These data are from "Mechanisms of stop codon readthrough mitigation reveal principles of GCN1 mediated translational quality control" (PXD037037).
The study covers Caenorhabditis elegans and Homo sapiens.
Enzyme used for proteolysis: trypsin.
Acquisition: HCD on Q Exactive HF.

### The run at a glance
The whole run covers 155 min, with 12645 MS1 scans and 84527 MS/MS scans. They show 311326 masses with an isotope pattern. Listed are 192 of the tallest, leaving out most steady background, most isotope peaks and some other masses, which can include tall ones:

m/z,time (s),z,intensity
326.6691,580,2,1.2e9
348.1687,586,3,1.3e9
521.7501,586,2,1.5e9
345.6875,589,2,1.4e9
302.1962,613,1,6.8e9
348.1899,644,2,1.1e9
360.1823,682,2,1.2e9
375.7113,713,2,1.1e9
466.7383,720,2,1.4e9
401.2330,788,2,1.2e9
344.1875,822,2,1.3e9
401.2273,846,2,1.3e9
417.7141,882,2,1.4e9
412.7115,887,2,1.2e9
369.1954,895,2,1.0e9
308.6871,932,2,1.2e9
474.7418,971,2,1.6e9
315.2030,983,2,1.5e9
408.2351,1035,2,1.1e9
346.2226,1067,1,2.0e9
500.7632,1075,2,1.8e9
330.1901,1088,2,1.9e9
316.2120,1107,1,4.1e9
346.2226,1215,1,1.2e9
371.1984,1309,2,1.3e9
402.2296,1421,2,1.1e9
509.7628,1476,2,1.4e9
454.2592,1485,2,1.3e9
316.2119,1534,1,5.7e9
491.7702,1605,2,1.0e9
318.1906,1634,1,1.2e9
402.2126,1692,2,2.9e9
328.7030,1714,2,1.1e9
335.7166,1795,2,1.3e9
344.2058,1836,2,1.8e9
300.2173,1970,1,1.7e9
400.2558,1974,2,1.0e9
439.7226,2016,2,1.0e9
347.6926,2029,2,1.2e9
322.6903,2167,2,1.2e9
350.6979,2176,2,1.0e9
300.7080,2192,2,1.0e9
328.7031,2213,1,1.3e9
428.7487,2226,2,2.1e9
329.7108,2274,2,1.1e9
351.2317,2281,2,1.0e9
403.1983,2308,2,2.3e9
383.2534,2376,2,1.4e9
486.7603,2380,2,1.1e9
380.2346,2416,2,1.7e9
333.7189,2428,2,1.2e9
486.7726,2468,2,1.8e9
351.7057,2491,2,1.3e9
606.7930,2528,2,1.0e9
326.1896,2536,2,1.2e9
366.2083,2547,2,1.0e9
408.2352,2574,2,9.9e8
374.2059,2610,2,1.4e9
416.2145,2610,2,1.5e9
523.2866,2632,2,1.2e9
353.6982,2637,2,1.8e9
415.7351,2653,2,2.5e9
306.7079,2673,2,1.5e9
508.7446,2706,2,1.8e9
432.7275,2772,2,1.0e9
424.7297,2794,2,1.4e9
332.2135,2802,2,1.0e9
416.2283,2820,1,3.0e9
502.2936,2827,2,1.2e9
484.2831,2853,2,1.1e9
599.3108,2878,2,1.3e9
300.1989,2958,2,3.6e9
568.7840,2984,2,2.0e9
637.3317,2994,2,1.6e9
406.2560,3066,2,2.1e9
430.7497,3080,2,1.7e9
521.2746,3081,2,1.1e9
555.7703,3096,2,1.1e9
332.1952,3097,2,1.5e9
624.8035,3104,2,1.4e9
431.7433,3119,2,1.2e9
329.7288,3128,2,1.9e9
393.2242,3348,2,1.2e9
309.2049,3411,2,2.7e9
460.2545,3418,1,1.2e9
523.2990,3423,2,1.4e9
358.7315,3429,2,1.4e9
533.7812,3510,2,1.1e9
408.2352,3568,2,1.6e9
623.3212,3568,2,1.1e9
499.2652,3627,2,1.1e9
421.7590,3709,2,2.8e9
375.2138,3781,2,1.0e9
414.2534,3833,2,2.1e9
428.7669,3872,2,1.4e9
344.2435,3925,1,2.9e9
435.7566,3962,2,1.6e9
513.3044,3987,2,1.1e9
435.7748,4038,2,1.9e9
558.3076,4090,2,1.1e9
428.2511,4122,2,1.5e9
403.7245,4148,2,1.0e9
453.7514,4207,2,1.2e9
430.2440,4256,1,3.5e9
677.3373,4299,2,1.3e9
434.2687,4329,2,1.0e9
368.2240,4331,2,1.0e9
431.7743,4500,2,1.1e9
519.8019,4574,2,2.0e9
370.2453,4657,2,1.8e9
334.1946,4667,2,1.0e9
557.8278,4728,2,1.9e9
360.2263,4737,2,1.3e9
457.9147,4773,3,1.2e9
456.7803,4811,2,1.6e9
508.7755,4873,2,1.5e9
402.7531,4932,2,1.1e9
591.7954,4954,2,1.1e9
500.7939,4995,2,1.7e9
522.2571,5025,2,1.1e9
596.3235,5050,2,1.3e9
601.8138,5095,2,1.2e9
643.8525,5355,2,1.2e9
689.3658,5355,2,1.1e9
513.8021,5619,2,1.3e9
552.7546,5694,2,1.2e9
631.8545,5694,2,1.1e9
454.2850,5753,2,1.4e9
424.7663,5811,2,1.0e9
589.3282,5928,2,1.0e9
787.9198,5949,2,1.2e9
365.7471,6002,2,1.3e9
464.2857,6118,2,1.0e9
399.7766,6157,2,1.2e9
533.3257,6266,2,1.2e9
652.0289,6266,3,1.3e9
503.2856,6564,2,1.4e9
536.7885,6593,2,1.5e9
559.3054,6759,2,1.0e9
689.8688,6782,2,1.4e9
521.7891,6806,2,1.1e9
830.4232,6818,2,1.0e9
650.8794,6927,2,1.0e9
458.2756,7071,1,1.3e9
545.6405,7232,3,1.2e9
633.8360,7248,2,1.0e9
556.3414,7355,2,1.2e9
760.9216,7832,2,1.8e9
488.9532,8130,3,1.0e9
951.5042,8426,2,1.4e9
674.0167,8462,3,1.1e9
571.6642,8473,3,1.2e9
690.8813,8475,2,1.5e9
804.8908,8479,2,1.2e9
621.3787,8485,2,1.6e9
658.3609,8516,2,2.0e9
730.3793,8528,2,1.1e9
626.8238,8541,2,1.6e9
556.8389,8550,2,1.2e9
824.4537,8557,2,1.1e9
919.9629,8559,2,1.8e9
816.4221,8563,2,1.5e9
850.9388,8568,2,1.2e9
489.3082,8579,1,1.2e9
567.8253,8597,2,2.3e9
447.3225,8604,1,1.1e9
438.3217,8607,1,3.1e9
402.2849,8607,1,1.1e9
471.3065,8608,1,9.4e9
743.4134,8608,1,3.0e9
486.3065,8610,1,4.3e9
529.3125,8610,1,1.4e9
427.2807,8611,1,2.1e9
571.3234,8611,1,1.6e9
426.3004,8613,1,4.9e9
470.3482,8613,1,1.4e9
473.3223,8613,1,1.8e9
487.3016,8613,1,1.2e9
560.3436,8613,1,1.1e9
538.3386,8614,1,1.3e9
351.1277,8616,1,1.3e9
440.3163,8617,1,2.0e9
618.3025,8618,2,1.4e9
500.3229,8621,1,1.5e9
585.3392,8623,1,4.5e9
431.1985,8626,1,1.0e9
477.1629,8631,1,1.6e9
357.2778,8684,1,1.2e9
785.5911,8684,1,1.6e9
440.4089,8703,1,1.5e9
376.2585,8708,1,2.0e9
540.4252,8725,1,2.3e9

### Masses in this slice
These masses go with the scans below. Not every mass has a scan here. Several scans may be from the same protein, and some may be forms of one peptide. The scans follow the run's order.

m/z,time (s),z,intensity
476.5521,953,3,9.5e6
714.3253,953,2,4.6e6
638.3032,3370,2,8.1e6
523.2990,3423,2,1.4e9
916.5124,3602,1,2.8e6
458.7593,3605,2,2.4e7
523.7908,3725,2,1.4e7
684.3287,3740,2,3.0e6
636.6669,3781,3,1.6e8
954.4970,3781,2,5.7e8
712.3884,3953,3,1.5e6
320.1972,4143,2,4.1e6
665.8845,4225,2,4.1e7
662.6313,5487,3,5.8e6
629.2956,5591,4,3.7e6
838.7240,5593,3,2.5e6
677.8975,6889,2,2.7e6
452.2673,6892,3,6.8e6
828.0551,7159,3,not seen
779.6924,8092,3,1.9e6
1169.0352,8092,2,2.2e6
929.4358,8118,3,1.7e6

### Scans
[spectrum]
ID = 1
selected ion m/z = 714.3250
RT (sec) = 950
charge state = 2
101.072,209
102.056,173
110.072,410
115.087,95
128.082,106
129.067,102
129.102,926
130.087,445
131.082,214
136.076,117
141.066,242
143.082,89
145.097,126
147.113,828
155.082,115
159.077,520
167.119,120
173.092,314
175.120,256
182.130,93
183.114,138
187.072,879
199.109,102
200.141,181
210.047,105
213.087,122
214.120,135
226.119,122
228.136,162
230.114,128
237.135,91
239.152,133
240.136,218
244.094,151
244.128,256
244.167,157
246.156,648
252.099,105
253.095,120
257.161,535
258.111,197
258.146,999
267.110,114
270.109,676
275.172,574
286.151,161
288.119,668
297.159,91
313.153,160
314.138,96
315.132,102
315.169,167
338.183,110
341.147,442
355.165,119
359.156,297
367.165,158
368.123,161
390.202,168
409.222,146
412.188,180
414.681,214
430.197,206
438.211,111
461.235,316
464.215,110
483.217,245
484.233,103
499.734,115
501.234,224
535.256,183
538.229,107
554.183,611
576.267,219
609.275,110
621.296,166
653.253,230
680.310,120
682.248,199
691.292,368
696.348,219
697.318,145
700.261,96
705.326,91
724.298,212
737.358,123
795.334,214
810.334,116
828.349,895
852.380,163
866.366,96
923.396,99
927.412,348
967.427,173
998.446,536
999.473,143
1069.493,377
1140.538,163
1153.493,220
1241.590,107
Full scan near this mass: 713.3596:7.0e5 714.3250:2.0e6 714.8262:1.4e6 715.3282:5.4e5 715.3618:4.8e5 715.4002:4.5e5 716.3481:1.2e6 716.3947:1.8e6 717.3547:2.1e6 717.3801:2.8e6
Best match: GETAAAVHDDADQK
Assignment confidence: secure
Source protein: Lupus La protein (ssb-1, O01806)
Annotated peaks: 101.072 = imm Q; 102.056 = imm E; 110.072 = imm H; 115.087 = int AA-CO; 129.102 = y1-H2O+; 130.087 = y1-NH3+; 143.082 = int AA; 145.097 = int TA-CO; 147.113 = y1+; 155.082 = int TA-H2O; 159.077 = a2+; 173.092 = int TA; 187.072 = b2+; 214.120 = int AAA; 237.135 = int VH; 244.094 = int DQ; 253.095 = int HD; 257.161 = y2-H2O+; 258.146 = y2-NH3+; 270.109 = b3-H2O+; 275.172 = y2+; 288.119 = b3+; 315.132 = int ADQ; 315.169 = int TAAA; 341.147 = b4-H2O+; 359.156 = b4+; 368.123 = int HDD; 390.202 = y3+; 412.188 = b5-H2O+; 414.681 = y7++; 430.197 = b5+; 461.235 = y4+; 464.215 = y8++; 483.217 = b6-H2O+; 499.734 = y9++; 501.234 = b6+; 535.256 = y10++; 576.267 = y5+; 621.296 = y12++; 691.292 = y6+; 705.326 = prec-H2O++; 737.358 = b8+; 810.334 = y7-H2O+; 828.349 = y7+; 852.380 = b9+; 927.412 = y8+; 967.427 = b10+; 998.446 = y9+; 1069.493 = y10+; 1140.538 = y11+; 1153.493 = b12+; 1241.590 = y12+

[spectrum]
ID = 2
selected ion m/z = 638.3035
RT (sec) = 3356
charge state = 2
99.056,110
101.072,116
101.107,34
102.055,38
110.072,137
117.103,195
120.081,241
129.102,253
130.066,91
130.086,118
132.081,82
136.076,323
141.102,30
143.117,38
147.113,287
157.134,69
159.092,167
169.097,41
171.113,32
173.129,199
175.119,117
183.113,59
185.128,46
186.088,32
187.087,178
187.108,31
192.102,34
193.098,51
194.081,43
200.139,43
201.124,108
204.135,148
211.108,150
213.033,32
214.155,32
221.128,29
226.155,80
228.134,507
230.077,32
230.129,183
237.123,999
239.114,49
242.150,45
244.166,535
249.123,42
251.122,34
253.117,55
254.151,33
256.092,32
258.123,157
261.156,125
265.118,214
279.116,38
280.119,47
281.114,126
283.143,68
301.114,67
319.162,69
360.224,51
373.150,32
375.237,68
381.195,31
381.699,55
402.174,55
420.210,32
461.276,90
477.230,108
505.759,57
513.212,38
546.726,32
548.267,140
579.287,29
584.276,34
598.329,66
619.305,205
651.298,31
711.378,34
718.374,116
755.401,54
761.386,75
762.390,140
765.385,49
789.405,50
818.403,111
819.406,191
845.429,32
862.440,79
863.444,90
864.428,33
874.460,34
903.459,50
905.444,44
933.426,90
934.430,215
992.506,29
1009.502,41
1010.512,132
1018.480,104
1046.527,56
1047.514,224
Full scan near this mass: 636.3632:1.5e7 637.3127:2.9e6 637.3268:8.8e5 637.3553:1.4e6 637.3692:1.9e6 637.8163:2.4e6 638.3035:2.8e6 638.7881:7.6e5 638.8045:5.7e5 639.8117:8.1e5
Best match: AWDNAVAAGTDGK
Assignment confidence: secure
Source protein: Lupus La protein (ssb-1, O01806)
Annotated peaks: 101.107 = imm K; 129.102 = y1-H2O+; 130.086 = y1-NH3+; 147.113 = y1+; 159.092 = imm W; 187.108 = y2-NH3+; 204.135 = y2+; 230.129 = a2+; 258.123 = b2+; 319.162 = y3+; 373.150 = b3+; 420.210 = y4+; 477.230 = y5+; 548.267 = y6+; 619.305 = y7+; 718.374 = y8+; 789.405 = y9+; 903.459 = y10+; 1018.480 = y11+

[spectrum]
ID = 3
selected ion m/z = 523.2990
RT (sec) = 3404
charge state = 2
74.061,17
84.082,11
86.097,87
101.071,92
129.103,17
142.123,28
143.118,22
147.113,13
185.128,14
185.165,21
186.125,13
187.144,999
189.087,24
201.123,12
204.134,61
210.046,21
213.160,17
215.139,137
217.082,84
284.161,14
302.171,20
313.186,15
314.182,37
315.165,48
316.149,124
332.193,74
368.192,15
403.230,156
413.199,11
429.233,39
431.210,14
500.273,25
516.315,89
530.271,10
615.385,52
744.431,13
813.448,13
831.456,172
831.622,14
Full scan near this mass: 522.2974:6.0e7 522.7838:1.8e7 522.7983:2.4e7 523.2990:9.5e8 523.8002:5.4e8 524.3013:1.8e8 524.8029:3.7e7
Best match: TISEVIAQGK
Assignment confidence: secure
Source protein: Large ribosomal subunit protein P2 (rplp-2.1, O01504)
Annotated peaks: 74.061 = a1+; 84.082 = imm K-NH3; 86.097 = imm L/I; 101.071 = imm Q; 129.103 = y1-H2O+; 147.113 = y1+; 185.128 = int IA; 185.165 = int VI-CO; 186.125 = y2-H2O+; 187.144 = a2+; 189.087 = int SE-CO; 201.123 = int IS; 204.134 = y2+; 213.160 = int VI; 215.139 = b2+; 217.082 = int SE; 284.161 = b3-H2O+; 302.171 = b3+; 313.186 = int IAQ; 314.182 = y3-H2O+; 315.165 = y3-NH3+; 316.149 = int SEV; 332.193 = y3+; 403.230 = y4+; 413.199 = b4-H2O+; 429.233 = int ISEV; 431.210 = b4+; 516.315 = y5+; 615.385 = y6+; 744.431 = y7+; 813.448 = y8-H2O+; 831.456 = y8+

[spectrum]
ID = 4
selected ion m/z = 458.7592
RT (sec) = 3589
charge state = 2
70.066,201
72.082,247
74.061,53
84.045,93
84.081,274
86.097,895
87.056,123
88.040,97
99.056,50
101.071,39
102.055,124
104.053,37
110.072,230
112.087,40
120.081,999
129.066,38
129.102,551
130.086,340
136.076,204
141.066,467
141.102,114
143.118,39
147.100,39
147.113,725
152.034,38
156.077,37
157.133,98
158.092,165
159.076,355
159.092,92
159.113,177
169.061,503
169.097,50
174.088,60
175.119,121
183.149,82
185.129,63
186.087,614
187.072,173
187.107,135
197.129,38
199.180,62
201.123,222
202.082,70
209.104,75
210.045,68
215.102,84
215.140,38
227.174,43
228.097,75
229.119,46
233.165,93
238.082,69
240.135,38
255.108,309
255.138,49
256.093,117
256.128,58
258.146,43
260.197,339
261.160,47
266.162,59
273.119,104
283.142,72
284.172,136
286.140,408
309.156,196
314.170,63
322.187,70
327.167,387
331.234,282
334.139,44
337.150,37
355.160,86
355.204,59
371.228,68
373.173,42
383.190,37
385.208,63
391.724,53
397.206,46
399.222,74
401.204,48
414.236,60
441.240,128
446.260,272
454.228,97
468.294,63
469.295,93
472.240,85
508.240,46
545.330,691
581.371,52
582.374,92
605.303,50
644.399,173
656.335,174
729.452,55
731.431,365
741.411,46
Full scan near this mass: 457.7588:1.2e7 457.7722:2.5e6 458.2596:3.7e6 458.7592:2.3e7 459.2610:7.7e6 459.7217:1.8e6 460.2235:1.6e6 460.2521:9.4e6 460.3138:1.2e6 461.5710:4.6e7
Best match: ANSVVDALK
Assignment confidence: secure
Source protein: Large ribosomal subunit protein P2 (rplp-2.1, O01504)
Annotated peaks: 72.082 = imm V; 84.081 = imm K-NH3; 86.097 = imm L/I; 87.056 = imm N; 88.040 = imm D; 129.102 = y1-H2O+; 130.086 = y1-NH3+; 147.113 = y1+; 157.133 = int AL-CO; 158.092 = a2+; 159.076 = int DA-CO; 159.113 = int SV-CO; 169.061 = b2-NH3+; 169.097 = int SV-H2O; 174.088 = int NS-CO; 185.129 = int AL; 186.087 = b2+; 187.072 = int DA; 187.107 = int SV; 202.082 = int NS; 215.102 = int VD; 255.108 = b3-H2O+; 256.093 = b3-NH3+; 260.197 = y2+; 273.119 = b3+; 286.140 = int VDA; 314.170 = int VVD; 331.234 = y3+; 355.160 = b4-NH3+; 385.208 = int VVDA; 399.222 = int VDAL; 401.204 = int SVVD; 414.236 = y8-H2O++; 446.260 = y4+; 454.228 = b5-NH3+; 545.330 = y5+; 644.399 = y6+; 731.431 = y7+

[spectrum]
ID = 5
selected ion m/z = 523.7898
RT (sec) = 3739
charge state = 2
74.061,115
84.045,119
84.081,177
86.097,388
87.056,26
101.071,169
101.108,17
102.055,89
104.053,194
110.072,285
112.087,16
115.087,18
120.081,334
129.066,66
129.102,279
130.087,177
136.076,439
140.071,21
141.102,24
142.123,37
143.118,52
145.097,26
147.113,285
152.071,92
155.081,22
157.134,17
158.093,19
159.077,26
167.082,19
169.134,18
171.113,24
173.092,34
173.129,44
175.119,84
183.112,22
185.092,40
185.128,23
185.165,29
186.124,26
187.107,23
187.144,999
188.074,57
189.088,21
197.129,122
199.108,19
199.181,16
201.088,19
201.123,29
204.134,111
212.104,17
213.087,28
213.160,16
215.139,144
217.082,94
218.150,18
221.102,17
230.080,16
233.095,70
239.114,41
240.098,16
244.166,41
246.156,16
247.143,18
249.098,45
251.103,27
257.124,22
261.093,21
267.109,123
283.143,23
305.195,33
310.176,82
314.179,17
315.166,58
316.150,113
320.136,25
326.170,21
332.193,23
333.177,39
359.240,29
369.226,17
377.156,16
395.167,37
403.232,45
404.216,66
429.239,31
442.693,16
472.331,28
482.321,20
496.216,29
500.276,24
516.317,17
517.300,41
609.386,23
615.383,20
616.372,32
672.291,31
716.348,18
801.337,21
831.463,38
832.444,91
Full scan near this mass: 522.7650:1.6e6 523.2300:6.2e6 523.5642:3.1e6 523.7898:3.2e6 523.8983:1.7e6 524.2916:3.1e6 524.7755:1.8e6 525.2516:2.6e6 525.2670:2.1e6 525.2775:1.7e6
Compared with scan 3, this peptide measures about 0.98 Da heavier. Shared peaks include scan 3's b2+, y1+ and y2+. Moved by the same mass: that scan's y3+ to 333.177, y4+ to 404.216, y5+ to 517.300, y6+ to 616.372, y8+ to 832.444.
Best match: TISEVIAQ(deam)GK
Assignment confidence: probable
Source protein: Large ribosomal subunit protein P2 (rplp-2.1, O01504)
Annotated peaks: 74.061 = a1+; 84.045 = imm E-H2O; 84.081 = imm K-NH3; 86.097 = imm L/I; 101.108 = imm K; 102.055 = imm E; 129.102 = y1-H2O+; 130.087 = y1-NH3+; 147.113 = y1+; 186.124 = y2-H2O+; 187.107 = y2-NH3+; 187.144 = a2+; 197.129 = b2-H2O+; 204.134 = y2+; 215.139 = b2+; 315.166 = y3-H2O+; 316.150 = y3-NH3+; 333.177 = y3+; 404.216 = y4+; 429.239 = int ISEV; 500.276 = y5-NH3+; 517.300 = y5+; 616.372 = y6+; 832.444 = y8+

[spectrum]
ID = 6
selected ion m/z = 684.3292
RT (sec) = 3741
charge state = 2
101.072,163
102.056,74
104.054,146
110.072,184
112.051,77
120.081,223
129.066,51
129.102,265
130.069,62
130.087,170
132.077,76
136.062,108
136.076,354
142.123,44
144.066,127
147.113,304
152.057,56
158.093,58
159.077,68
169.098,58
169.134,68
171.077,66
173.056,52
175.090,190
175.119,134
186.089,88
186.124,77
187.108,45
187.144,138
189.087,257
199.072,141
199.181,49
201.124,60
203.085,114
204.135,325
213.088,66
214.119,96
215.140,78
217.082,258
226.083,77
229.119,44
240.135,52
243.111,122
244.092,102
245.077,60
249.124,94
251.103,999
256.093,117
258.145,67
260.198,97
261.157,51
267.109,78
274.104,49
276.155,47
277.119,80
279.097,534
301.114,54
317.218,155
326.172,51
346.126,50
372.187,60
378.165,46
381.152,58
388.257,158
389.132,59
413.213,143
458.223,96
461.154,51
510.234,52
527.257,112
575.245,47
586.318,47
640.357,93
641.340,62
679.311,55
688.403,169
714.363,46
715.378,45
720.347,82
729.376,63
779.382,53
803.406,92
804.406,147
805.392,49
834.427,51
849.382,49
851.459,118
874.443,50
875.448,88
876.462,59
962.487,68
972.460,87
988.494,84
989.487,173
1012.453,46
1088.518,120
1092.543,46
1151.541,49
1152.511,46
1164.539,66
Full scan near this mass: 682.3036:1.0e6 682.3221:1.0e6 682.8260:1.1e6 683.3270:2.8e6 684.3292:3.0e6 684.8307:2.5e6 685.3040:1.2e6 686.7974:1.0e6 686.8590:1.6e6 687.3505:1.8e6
Best match: DTGDQYSNVALGK
Assignment confidence: secure
Source protein: 63 kDa sperm flagellar membrane protein (CELE_ZC247.1, G5EBP5)
Annotated peaks: 101.072 = imm Q; 129.102 = y1-H2O+; 130.087 = y1-NH3+; 136.076 = imm Y; 147.113 = y1+; 186.124 = y2-H2O+; 187.108 = y2-NH3+; 189.087 = a2+; 199.072 = b2-H2O+; 204.135 = y2+; 217.082 = b2+; 256.093 = b3-H2O+; 274.104 = b3+; 301.114 = int GDQ; 317.218 = y3+; 372.187 = int SNVA; 388.257 = y4+; 389.132 = b4+; 688.403 = y7+; 851.459 = y8+; 962.487 = y9-NH3+

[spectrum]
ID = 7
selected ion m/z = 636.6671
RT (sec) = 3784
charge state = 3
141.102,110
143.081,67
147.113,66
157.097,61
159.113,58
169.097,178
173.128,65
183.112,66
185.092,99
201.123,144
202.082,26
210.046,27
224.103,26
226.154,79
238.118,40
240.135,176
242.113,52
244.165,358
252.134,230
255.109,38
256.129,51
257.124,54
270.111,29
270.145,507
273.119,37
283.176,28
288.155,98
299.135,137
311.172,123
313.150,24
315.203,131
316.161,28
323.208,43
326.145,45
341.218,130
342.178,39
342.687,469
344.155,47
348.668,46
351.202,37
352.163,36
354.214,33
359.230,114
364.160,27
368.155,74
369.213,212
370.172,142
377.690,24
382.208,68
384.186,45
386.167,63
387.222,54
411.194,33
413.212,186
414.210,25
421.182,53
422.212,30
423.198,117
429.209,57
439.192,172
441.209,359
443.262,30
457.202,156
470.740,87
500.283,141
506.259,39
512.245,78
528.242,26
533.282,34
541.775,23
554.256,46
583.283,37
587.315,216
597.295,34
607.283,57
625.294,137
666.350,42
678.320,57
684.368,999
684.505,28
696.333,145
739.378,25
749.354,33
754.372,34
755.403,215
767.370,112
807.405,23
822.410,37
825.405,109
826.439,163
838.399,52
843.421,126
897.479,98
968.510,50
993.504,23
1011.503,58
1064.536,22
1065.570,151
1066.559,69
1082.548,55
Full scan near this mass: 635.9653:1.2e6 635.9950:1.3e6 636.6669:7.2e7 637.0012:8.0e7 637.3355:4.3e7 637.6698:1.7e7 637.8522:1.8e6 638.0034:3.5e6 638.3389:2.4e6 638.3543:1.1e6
Best match: LSSVPSGGSAPAAAAPSGGAAPK
Assignment confidence: secure
Source protein: Large ribosomal subunit protein P2 (rplp-2.1, O01504)
Annotated peaks: 141.102 = int AP-CO; 143.081 = int AA; 147.113 = y1+; 157.097 = int PS-CO; 169.097 = int AP; 173.128 = a2+; 183.112 = b2-H2O+; 185.092 = int PS; 201.123 = b2+; 202.082 = int SGG; 224.103 = int PSG-H2O; 226.154 = y2-H2O+; 238.118 = int SAP-H2O; 240.135 = int APA; 242.113 = int PSG; 244.165 = y2+; 256.129 = int SAP; 257.124 = int GGAA; 270.145 = b3-H2O+; 273.119 = int GGSA; 288.155 = b3+; 299.135 = int PSGG; 311.172 = int APAA; 313.150 = int GSAP; 315.203 = y3+; 342.687 = y8++; 359.230 = a4+; 369.213 = b4-H2O+; 370.172 = int PSGGA; 382.208 = int PAAAA; 386.167 = int PSGGS; 387.222 = b4+; 441.209 = int PSGGAA; 443.262 = y5+; 457.202 = int PSGGSA; 500.283 = y6+; 533.282 = y13++; 587.315 = y7+; 666.350 = y8-H2O+; 684.368 = y8+; 754.372 = b9-H2O+; 755.403 = y9+; 825.405 = b10-H2O+; 826.439 = y10+; 843.421 = b10+; 897.479 = y11+; 968.510 = y12+; 993.504 = b12-H2O+; 1011.503 = b12+; 1064.536 = b13-H2O+; 1065.570 = y13+; 1082.548 = b13+

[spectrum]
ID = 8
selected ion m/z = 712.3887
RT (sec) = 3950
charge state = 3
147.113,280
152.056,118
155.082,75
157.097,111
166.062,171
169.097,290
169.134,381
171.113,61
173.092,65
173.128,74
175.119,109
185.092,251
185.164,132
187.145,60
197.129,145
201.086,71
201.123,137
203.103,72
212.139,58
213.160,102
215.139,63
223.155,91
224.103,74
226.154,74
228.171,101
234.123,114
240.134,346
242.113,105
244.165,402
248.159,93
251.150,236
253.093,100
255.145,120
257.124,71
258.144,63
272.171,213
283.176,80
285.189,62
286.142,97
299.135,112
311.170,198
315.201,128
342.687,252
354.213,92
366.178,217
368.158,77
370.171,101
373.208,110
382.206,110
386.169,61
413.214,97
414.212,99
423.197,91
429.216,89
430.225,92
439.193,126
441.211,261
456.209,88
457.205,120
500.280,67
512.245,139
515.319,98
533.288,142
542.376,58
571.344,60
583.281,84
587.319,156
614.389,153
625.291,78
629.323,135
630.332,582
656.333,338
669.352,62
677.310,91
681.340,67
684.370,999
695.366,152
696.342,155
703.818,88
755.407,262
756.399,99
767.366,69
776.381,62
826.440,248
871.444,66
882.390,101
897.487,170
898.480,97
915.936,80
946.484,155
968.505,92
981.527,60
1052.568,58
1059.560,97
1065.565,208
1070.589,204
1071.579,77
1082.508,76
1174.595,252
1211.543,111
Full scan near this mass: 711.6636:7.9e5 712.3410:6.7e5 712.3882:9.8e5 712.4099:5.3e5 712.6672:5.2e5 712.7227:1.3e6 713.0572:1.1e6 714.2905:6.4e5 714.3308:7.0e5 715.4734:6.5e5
Against scan 7, the neutral mass is about 227.16 Da heavier. The peaks in common include scan 7's y8+, y8++, y9+, y10+, y11+, y12+, y13+ and y13++. Shifted by that mass: that scan's b3+ to 515.319 (b5+ here), b4+ to 614.389 (b6+ here), b10+ to 1070.589 (b12+ here).
Best match: VKLSSVPSGGSAPAAAAPSGGAAPK
Assignment confidence: secure
Source protein: Large ribosomal subunit protein P2 (rplp-2.1, O01504)
Annotated peaks: 147.113 = y1+; 224.103 = int PSG-H2O; 226.154 = y2-H2O+; 228.171 = b2+; 240.134 = int APA; 242.113 = int PSG; 244.165 = y2+; 257.124 = int GGAA; 299.135 = int PSGG; 311.170 = int APAA; 315.201 = y3+; 342.687 = y8++; 370.171 = int PSGGA; 382.206 = int PAAAA; 386.169 = int PSGGS; 441.211 = int PSGGAA; 457.205 = int PSGGSA; 500.280 = y6+; 515.319 = b5+; 533.288 = y13++; 587.319 = y7+; 614.389 = b6+; 669.352 = y17++; 684.370 = y8+; 755.407 = y9+; 826.440 = y10+; 897.487 = y11+; 946.484 = b23++; 968.505 = y12+; 981.527 = b11-H2O+; 1052.568 = b12-H2O+; 1065.565 = y13+; 1070.589 = b12+

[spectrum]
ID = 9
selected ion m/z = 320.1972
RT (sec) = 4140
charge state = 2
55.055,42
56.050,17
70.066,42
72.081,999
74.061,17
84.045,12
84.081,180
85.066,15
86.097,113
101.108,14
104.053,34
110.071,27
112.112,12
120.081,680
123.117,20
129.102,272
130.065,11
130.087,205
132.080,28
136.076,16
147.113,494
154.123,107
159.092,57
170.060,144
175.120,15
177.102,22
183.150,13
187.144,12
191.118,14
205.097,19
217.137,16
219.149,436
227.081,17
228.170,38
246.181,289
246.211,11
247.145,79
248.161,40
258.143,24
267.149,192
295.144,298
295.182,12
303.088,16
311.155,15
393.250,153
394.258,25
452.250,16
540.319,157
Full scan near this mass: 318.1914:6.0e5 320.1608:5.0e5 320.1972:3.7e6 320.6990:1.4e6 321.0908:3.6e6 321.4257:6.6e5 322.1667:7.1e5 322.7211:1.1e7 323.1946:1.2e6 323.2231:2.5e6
Best match: unknown

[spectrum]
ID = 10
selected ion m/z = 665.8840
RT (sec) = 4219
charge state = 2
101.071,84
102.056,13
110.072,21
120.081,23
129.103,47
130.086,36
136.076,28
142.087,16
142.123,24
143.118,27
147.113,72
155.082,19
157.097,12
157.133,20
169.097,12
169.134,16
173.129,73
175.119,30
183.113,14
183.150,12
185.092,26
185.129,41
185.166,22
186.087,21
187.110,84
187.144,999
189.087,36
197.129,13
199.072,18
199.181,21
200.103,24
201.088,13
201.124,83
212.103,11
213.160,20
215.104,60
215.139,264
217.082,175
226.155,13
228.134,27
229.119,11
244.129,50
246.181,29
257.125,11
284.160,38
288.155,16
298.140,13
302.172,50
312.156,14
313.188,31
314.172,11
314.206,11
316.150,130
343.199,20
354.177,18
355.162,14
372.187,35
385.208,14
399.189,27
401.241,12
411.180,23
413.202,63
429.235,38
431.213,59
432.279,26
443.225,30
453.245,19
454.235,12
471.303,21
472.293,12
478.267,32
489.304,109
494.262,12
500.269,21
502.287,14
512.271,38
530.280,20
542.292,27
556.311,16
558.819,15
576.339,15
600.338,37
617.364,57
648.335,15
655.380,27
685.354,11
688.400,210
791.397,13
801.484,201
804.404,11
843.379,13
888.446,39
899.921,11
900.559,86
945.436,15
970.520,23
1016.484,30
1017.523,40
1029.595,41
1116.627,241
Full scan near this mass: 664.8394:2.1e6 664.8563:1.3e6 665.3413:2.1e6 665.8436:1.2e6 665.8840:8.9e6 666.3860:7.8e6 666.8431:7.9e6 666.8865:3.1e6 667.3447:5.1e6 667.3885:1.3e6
Compared with scan 3, this peptide measures about 285.17 Da heavier. The peaks in common include that scan's b2+, b3+, b4+ and y1+. Shifted by that mass: that scan's y2+ to 489.304 (y4+ here), y3+ to 617.364 (y5+ here), y4+ to 688.400 (y6+ here), y5+ to 801.484 (y7+ here), y6+ to 900.559 (y8+ here).
Best match: TISEVIAQGK(cm)VK
Assignment confidence: favoured
Source protein: Large ribosomal subunit protein P2 (rplp-2.1, O01504), if the peptide is right
Annotated peaks: 101.071 = imm Q; 102.056 = imm E; 129.103 = y1-H2O+; 130.086 = y1-NH3+; 147.113 = y1+; 157.133 = int IA-CO; 173.129 = int IS-CO; 183.113 = int IS-H2O; 185.129 = int IA; 185.166 = int VI-CO; 186.087 = int QG; 187.144 = a2+; 189.087 = int SE-CO; 197.129 = b2-H2O+; 199.072 = int SE-H2O; 200.103 = int AQ; 201.124 = int IS; 213.160 = int VI; 215.139 = b2+; 217.082 = int SE; 229.119 = int EV; 244.129 = int GK(cm); 246.181 = y2+; 257.125 = int AQG; 284.160 = b3-H2O+; 298.140 = int SEV-H2O; 302.172 = b3+; 313.188 = int IAQ; 316.150 = int SEV; 343.199 = int GK(cm)V; 372.187 = int QGK(cm); 401.241 = y7++; 413.202 = b4-H2O+; 429.235 = int ISEV; 431.213 = b4+; 432.279 = y3+; 443.225 = int AQGK(cm); 489.304 = y4+; 502.287 = a5+; 512.271 = b5-H2O+; 530.280 = b5+; 558.819 = y10++; 600.338 = y5-NH3+; 617.364 = y5+; 688.400 = y6+; 801.484 = y7+; 900.559 = y8+; 1029.595 = y9+; 1116.627 = y10+

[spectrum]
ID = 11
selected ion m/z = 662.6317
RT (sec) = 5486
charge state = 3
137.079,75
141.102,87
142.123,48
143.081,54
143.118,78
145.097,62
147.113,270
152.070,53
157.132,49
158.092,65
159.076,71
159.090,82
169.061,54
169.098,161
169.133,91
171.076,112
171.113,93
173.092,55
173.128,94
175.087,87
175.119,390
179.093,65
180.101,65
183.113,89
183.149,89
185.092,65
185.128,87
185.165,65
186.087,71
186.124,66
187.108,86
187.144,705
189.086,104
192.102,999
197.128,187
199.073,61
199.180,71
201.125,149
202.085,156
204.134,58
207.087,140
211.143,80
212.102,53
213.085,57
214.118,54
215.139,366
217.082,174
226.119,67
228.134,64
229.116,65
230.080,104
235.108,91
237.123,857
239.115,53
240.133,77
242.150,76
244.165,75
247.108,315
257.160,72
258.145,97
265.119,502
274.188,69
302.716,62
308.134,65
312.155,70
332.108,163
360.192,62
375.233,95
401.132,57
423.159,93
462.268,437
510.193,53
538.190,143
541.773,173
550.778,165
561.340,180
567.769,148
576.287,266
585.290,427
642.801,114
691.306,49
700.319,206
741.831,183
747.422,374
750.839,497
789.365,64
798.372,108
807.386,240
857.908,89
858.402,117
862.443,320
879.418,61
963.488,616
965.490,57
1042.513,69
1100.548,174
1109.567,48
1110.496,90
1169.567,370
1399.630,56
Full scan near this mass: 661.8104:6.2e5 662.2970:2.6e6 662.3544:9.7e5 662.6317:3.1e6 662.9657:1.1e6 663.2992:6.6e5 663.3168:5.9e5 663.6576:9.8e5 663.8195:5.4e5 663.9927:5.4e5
Best match: not identified

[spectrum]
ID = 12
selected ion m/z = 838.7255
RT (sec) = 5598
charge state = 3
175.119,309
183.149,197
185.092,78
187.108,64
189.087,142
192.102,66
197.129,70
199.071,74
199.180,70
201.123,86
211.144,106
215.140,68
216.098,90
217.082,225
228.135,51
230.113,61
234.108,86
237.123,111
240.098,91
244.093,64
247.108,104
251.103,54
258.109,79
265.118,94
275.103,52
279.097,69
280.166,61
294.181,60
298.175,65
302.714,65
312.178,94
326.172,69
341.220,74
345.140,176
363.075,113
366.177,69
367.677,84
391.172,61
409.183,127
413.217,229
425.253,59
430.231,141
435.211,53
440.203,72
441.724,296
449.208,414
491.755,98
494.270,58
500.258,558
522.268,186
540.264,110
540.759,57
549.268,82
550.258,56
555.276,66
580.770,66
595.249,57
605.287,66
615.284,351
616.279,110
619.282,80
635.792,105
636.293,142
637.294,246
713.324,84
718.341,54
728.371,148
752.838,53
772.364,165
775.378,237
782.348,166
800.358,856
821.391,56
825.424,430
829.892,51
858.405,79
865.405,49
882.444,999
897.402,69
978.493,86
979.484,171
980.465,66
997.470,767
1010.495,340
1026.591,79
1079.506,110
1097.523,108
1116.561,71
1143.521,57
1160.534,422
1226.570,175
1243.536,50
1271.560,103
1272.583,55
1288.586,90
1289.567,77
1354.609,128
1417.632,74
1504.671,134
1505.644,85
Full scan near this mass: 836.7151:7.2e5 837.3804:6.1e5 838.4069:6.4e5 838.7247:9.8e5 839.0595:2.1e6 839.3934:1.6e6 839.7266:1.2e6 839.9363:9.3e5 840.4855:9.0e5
Best match: SPSHLDYPISEQYDGPLDSTHR
Assignment confidence: secure
Source protein: 63 kDa sperm flagellar membrane protein (CELE_ZC247.1, G5EBP5)
Annotated peaks: 175.119 = y1+; 183.149 = int PI-CO; 185.092 = b2+; 189.087 = int ST; 199.071 = int SE-H2O; 201.123 = int IS; 211.144 = int PI; 217.082 = int SE; 230.113 = int EQ-CO; 240.098 = int EQ-H2O; 251.103 = int DY-CO; 258.109 = int EQ; 279.097 = int DY; 280.166 = int PIS-H2O; 298.175 = int PIS; 312.178 = y2+; 326.172 = int PLD; 345.140 = int SEQ; 366.177 = int HLD; 391.172 = b4-H2O+; 409.183 = b4+; 440.203 = b8-H2O++; 441.724 = y8++; 449.208 = b8++; 494.270 = a5+; 500.258 = y4+; 522.268 = b5+; 540.264 = b10-H2O++; 549.268 = b10++; 555.276 = int PISEQ; 580.770 = y10++; 615.284 = y5+; 619.282 = b6-H2O+; 635.792 = y11-H2O++; 636.293 = y11-H2O++ iso1; 637.294 = b6+; 713.324 = int PSHLDY; 718.341 = int PISEQY; 728.371 = y6+; 752.838 = y13++; 772.364 = a7+; 782.348 = b7-H2O+; 800.358 = b7+; 825.424 = y7+; 882.444 = y8+; 897.402 = b8+; 997.470 = y9+; 1010.495 = b9+; 1097.523 = b10+; 1160.534 = y10+; 1226.570 = b11+; 1271.560 = y11-NH3+; 1288.586 = y11+; 1417.632 = y12+; 1504.671 = y13+

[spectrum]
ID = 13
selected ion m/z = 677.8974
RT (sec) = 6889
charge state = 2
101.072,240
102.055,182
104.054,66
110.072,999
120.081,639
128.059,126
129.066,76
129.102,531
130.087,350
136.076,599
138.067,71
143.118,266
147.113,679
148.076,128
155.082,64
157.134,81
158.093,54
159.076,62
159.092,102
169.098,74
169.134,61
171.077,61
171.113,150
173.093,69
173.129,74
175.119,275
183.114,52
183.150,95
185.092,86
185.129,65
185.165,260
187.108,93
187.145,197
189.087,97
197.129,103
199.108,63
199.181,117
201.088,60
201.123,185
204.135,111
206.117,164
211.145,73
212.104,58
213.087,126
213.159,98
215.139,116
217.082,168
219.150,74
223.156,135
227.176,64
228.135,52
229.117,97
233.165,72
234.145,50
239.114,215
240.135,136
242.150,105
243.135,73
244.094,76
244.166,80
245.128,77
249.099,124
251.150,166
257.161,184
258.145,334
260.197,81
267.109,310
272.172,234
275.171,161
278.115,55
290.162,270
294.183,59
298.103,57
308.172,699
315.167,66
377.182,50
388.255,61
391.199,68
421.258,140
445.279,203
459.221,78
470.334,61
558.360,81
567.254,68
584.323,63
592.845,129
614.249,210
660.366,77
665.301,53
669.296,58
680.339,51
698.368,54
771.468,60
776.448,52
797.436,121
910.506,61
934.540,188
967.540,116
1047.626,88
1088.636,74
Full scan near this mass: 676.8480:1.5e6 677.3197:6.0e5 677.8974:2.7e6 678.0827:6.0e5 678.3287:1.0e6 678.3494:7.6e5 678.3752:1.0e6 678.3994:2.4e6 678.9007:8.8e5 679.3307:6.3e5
Best match: GLHLYNVLGIQK
Assignment confidence: secure
Source protein: J domain-containing protein (dnj-14, E5QCE7)
Annotated peaks: 101.072 = imm Q; 110.072 = imm H; 129.102 = y1-H2O+; 130.087 = y1-NH3+; 136.076 = imm Y; 143.118 = a2+; 147.113 = y1+; 171.113 = b2+; 257.161 = y2-H2O+; 258.145 = y2-NH3+; 275.171 = y2+; 290.162 = b3-H2O+; 308.172 = b3+; 377.182 = int YNV; 388.255 = y3+; 391.199 = int LYN; 421.258 = b4+; 445.279 = y4+; 558.360 = y5+; 584.323 = b5+; 592.845 = y10++; 680.339 = b6-H2O+; 698.368 = b6+; 771.468 = y7+; 797.436 = b7+; 910.506 = b8+; 934.540 = y8+; 967.540 = b9+; 1047.626 = y9+

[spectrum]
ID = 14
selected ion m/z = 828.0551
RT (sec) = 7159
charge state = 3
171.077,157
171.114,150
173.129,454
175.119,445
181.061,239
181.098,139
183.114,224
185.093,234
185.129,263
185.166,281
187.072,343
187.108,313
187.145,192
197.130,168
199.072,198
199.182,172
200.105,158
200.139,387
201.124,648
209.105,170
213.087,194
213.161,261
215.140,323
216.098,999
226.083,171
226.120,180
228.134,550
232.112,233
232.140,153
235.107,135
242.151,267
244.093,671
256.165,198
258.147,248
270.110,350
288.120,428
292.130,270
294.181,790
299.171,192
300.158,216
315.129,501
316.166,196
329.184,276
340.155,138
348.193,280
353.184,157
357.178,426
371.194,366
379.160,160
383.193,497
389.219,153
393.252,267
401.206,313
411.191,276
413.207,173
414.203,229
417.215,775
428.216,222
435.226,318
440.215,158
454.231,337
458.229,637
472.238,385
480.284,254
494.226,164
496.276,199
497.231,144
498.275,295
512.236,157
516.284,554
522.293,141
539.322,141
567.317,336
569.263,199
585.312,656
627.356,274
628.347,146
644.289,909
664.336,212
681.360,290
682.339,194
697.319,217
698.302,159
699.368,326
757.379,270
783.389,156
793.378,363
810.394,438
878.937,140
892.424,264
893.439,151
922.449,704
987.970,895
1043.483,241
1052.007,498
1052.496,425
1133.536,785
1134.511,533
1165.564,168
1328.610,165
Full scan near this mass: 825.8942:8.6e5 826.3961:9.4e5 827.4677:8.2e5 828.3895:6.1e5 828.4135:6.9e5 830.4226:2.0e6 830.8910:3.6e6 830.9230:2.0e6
Best match: unknown

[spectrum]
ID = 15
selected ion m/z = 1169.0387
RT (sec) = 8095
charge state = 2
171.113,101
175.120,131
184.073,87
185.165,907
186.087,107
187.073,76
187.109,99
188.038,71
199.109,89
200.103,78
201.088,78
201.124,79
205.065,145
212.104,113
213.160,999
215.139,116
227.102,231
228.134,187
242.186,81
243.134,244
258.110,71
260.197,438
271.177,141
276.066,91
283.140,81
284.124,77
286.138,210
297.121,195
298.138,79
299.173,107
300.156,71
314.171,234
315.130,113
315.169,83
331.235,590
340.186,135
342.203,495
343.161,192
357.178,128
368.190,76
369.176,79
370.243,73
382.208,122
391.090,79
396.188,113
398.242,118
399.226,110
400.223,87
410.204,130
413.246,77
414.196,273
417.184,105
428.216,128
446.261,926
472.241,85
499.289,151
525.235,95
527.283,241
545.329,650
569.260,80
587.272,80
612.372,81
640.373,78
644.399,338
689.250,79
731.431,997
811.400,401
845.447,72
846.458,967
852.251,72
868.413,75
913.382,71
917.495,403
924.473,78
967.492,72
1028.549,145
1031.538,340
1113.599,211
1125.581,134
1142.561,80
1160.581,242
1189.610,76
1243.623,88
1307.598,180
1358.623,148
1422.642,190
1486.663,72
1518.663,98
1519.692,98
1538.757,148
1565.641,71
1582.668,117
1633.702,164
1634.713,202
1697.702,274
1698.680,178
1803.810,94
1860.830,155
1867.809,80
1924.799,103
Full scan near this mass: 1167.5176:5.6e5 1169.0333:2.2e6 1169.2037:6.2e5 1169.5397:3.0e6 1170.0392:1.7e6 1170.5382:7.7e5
Against scan 4, this peptide measures about 1420.56 Da heavier. Shared peaks include scan 4's y2+, y3+, y4+, y5+, y6+ and y7+.
Best match: VLEAGGLDC(cam)DM(ox)ENAN(deam)SVVDALK
Assignment confidence: secure
Source protein: Large ribosomal subunit protein P2 (rplp-2.1, O01504)
Annotated peaks: 171.113 = int GL; 185.165 = a2+; 186.087 = int NA; 187.073 = int AN(deam); 187.109 = int SV; 201.088 = int EA; 213.160 = b2+; 215.139 = int LE-CO; 228.134 = int GGL; 242.186 = y2-H2O+; 243.134 = int LE; 258.110 = int EAG; 260.197 = y2+; 276.066 = int DC(cam); 286.138 = int GLD; 297.121 = int ENA-H2O; 299.173 = int AGGL; 300.156 = int DAL; 314.171 = int LEA; 315.130 = int ENA; 331.235 = y3+; 342.203 = b3+; 343.161 = int GGLD; 391.090 = int DC(cam)D; 399.226 = int VDAL; 446.261 = y4+; 499.289 = a6+; 527.283 = b6+; 545.329 = y5+; 612.372 = a7+; 640.373 = b7+; 644.399 = y6+; 731.431 = y7+; 846.458 = y8+; 917.495 = y9+; 1031.538 = y10+; 1142.561 = y11-H2O+; 1160.581 = y11+; 1243.623 = y12-CH4SO+; 1422.642 = y13+; 1565.641 = y14-NH3+; 1582.668 = y14+; 1633.702 = y15-CH4SO+; 1634.713 = y15-CH4SO+ iso1; 1697.702 = y15+; 1803.810 = y17-CH4SO+; 1860.830 = y18-CH4SO+; 1867.809 = y17+

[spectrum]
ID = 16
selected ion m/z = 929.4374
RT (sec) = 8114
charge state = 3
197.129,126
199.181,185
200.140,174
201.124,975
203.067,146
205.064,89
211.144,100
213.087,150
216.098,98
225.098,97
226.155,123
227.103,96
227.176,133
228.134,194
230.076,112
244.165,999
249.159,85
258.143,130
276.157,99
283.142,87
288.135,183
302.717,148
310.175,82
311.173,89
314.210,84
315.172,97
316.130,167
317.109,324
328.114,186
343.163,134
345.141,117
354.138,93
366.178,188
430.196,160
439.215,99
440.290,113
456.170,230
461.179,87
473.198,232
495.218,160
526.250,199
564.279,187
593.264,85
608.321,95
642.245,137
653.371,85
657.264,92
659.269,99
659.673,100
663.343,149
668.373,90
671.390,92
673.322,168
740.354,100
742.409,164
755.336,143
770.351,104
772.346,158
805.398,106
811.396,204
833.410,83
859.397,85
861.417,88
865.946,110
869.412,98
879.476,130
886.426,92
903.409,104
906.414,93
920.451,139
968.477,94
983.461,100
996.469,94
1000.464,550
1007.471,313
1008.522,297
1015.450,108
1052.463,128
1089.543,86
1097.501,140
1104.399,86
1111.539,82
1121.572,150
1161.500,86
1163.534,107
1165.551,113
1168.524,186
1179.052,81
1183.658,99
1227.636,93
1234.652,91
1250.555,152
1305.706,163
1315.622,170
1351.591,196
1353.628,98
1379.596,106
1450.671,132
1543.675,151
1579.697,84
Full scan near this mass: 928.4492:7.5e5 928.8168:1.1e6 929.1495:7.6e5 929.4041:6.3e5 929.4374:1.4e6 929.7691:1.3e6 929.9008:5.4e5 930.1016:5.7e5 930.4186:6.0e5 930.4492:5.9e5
Best match: SDNLNDIPLSHEVTSYPTEFSYEK selected as M+1
Assignment confidence: secure
Source protein: 63 kDa sperm flagellar membrane protein (CELE_ZC247.1, G5EBP5)
Annotated peaks: 203.067 = b2+; 258.143 = y2-H2O+; 276.157 = y2+; 317.109 = b3+; 343.163 = int DNL; 354.138 = int SHE; 366.178 = int HEV; 430.196 = b4+; 439.215 = y3+; 526.250 = y4+; 564.279 = int PLSHE; 642.245 = b6-NH3+; 659.269 = b6+; 663.343 = int PLSHEV; 673.322 = y5+; 772.346 = b7+; 869.412 = b8+; 903.409 = y7+; 983.461 = b18-H2O++; 1000.464 = y8+; 1007.471 = y17++; 1163.534 = y9+; 1250.555 = y10+; 1351.591 = y11+; 1450.671 = y12+; 1579.697 = y13+

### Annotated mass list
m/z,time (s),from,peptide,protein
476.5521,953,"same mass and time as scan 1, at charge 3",GETAAAVHDDADQK,ssb-1
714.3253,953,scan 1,GETAAAVHDDADQK,ssb-1
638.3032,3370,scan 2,AWDNAVAAGTDGK,ssb-1
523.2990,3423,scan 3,TISEVIAQGK,rplp-2.1
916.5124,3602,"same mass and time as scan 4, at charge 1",ANSVVDALK,rplp-2.1
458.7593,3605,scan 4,ANSVVDALK,rplp-2.1
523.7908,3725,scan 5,TISEVIAQ(deam)GK,rplp-2.1
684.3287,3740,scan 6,DTGDQYSNVALGK,63 kDa sperm flagellar membrane protein (G5EBP5)
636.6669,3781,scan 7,LSSVPSGGSAPAAAAPSGGAAPK,rplp-2.1
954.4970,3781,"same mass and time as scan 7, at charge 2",LSSVPSGGSAPAAAAPSGGAAPK,rplp-2.1
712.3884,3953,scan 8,VKLSSVPSGGSAPAAAAPSGGAAPK,rplp-2.1
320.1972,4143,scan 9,unknown,-
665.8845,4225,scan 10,TISEVIAQGK(cm)VK (uncertain),"rplp-2.1, if the peptide is right"
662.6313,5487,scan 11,unknown,-
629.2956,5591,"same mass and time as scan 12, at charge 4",SPSHLDYPISEQYDGPLDSTHR,63 kDa sperm flagellar membrane protein (G5EBP5)
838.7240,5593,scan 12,SPSHLDYPISEQYDGPLDSTHR,63 kDa sperm flagellar membrane protein (G5EBP5)
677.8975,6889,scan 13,GLHLYNVLGIQK,dnj-14
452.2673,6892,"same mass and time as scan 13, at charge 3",GLHLYNVLGIQK,dnj-14
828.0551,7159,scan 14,unknown,-
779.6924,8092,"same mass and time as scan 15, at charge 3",VLEAGGLDC(cam)DM(ox)ENAN(deam)SVVDALK,rplp-2.1
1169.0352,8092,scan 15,VLEAGGLDC(cam)DM(ox)ENAN(deam)SVVDALK,rplp-2.1
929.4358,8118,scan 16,SDNLNDIPLSHEVTSYPTEFSYEK selected as M+1,63 kDa sperm flagellar membrane protein (G5EBP5)

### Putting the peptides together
- Scans 1 and 2: 2 peptides of Lupus La protein (ssb-1, O01806). These scans cover residues 2-15 and 283-295 of its 396 residues.
- Scans 3, 4, 5, 7, 8 and 15: 5 peptides of Large ribosomal subunit protein P2 (rplp-2.1, O01504). These scans cover residues 26-47 and 50-84 of its 107 residues. Scan 10 may belong here too.
- Scans 6, 12 and 16: 3 peptides of 63 kDa sperm flagellar membrane protein (CELE_ZC247.1, G5EBP5). These scans cover residues 2303-2324, 3711-3734 and 3899-3911 of its 4389 residues.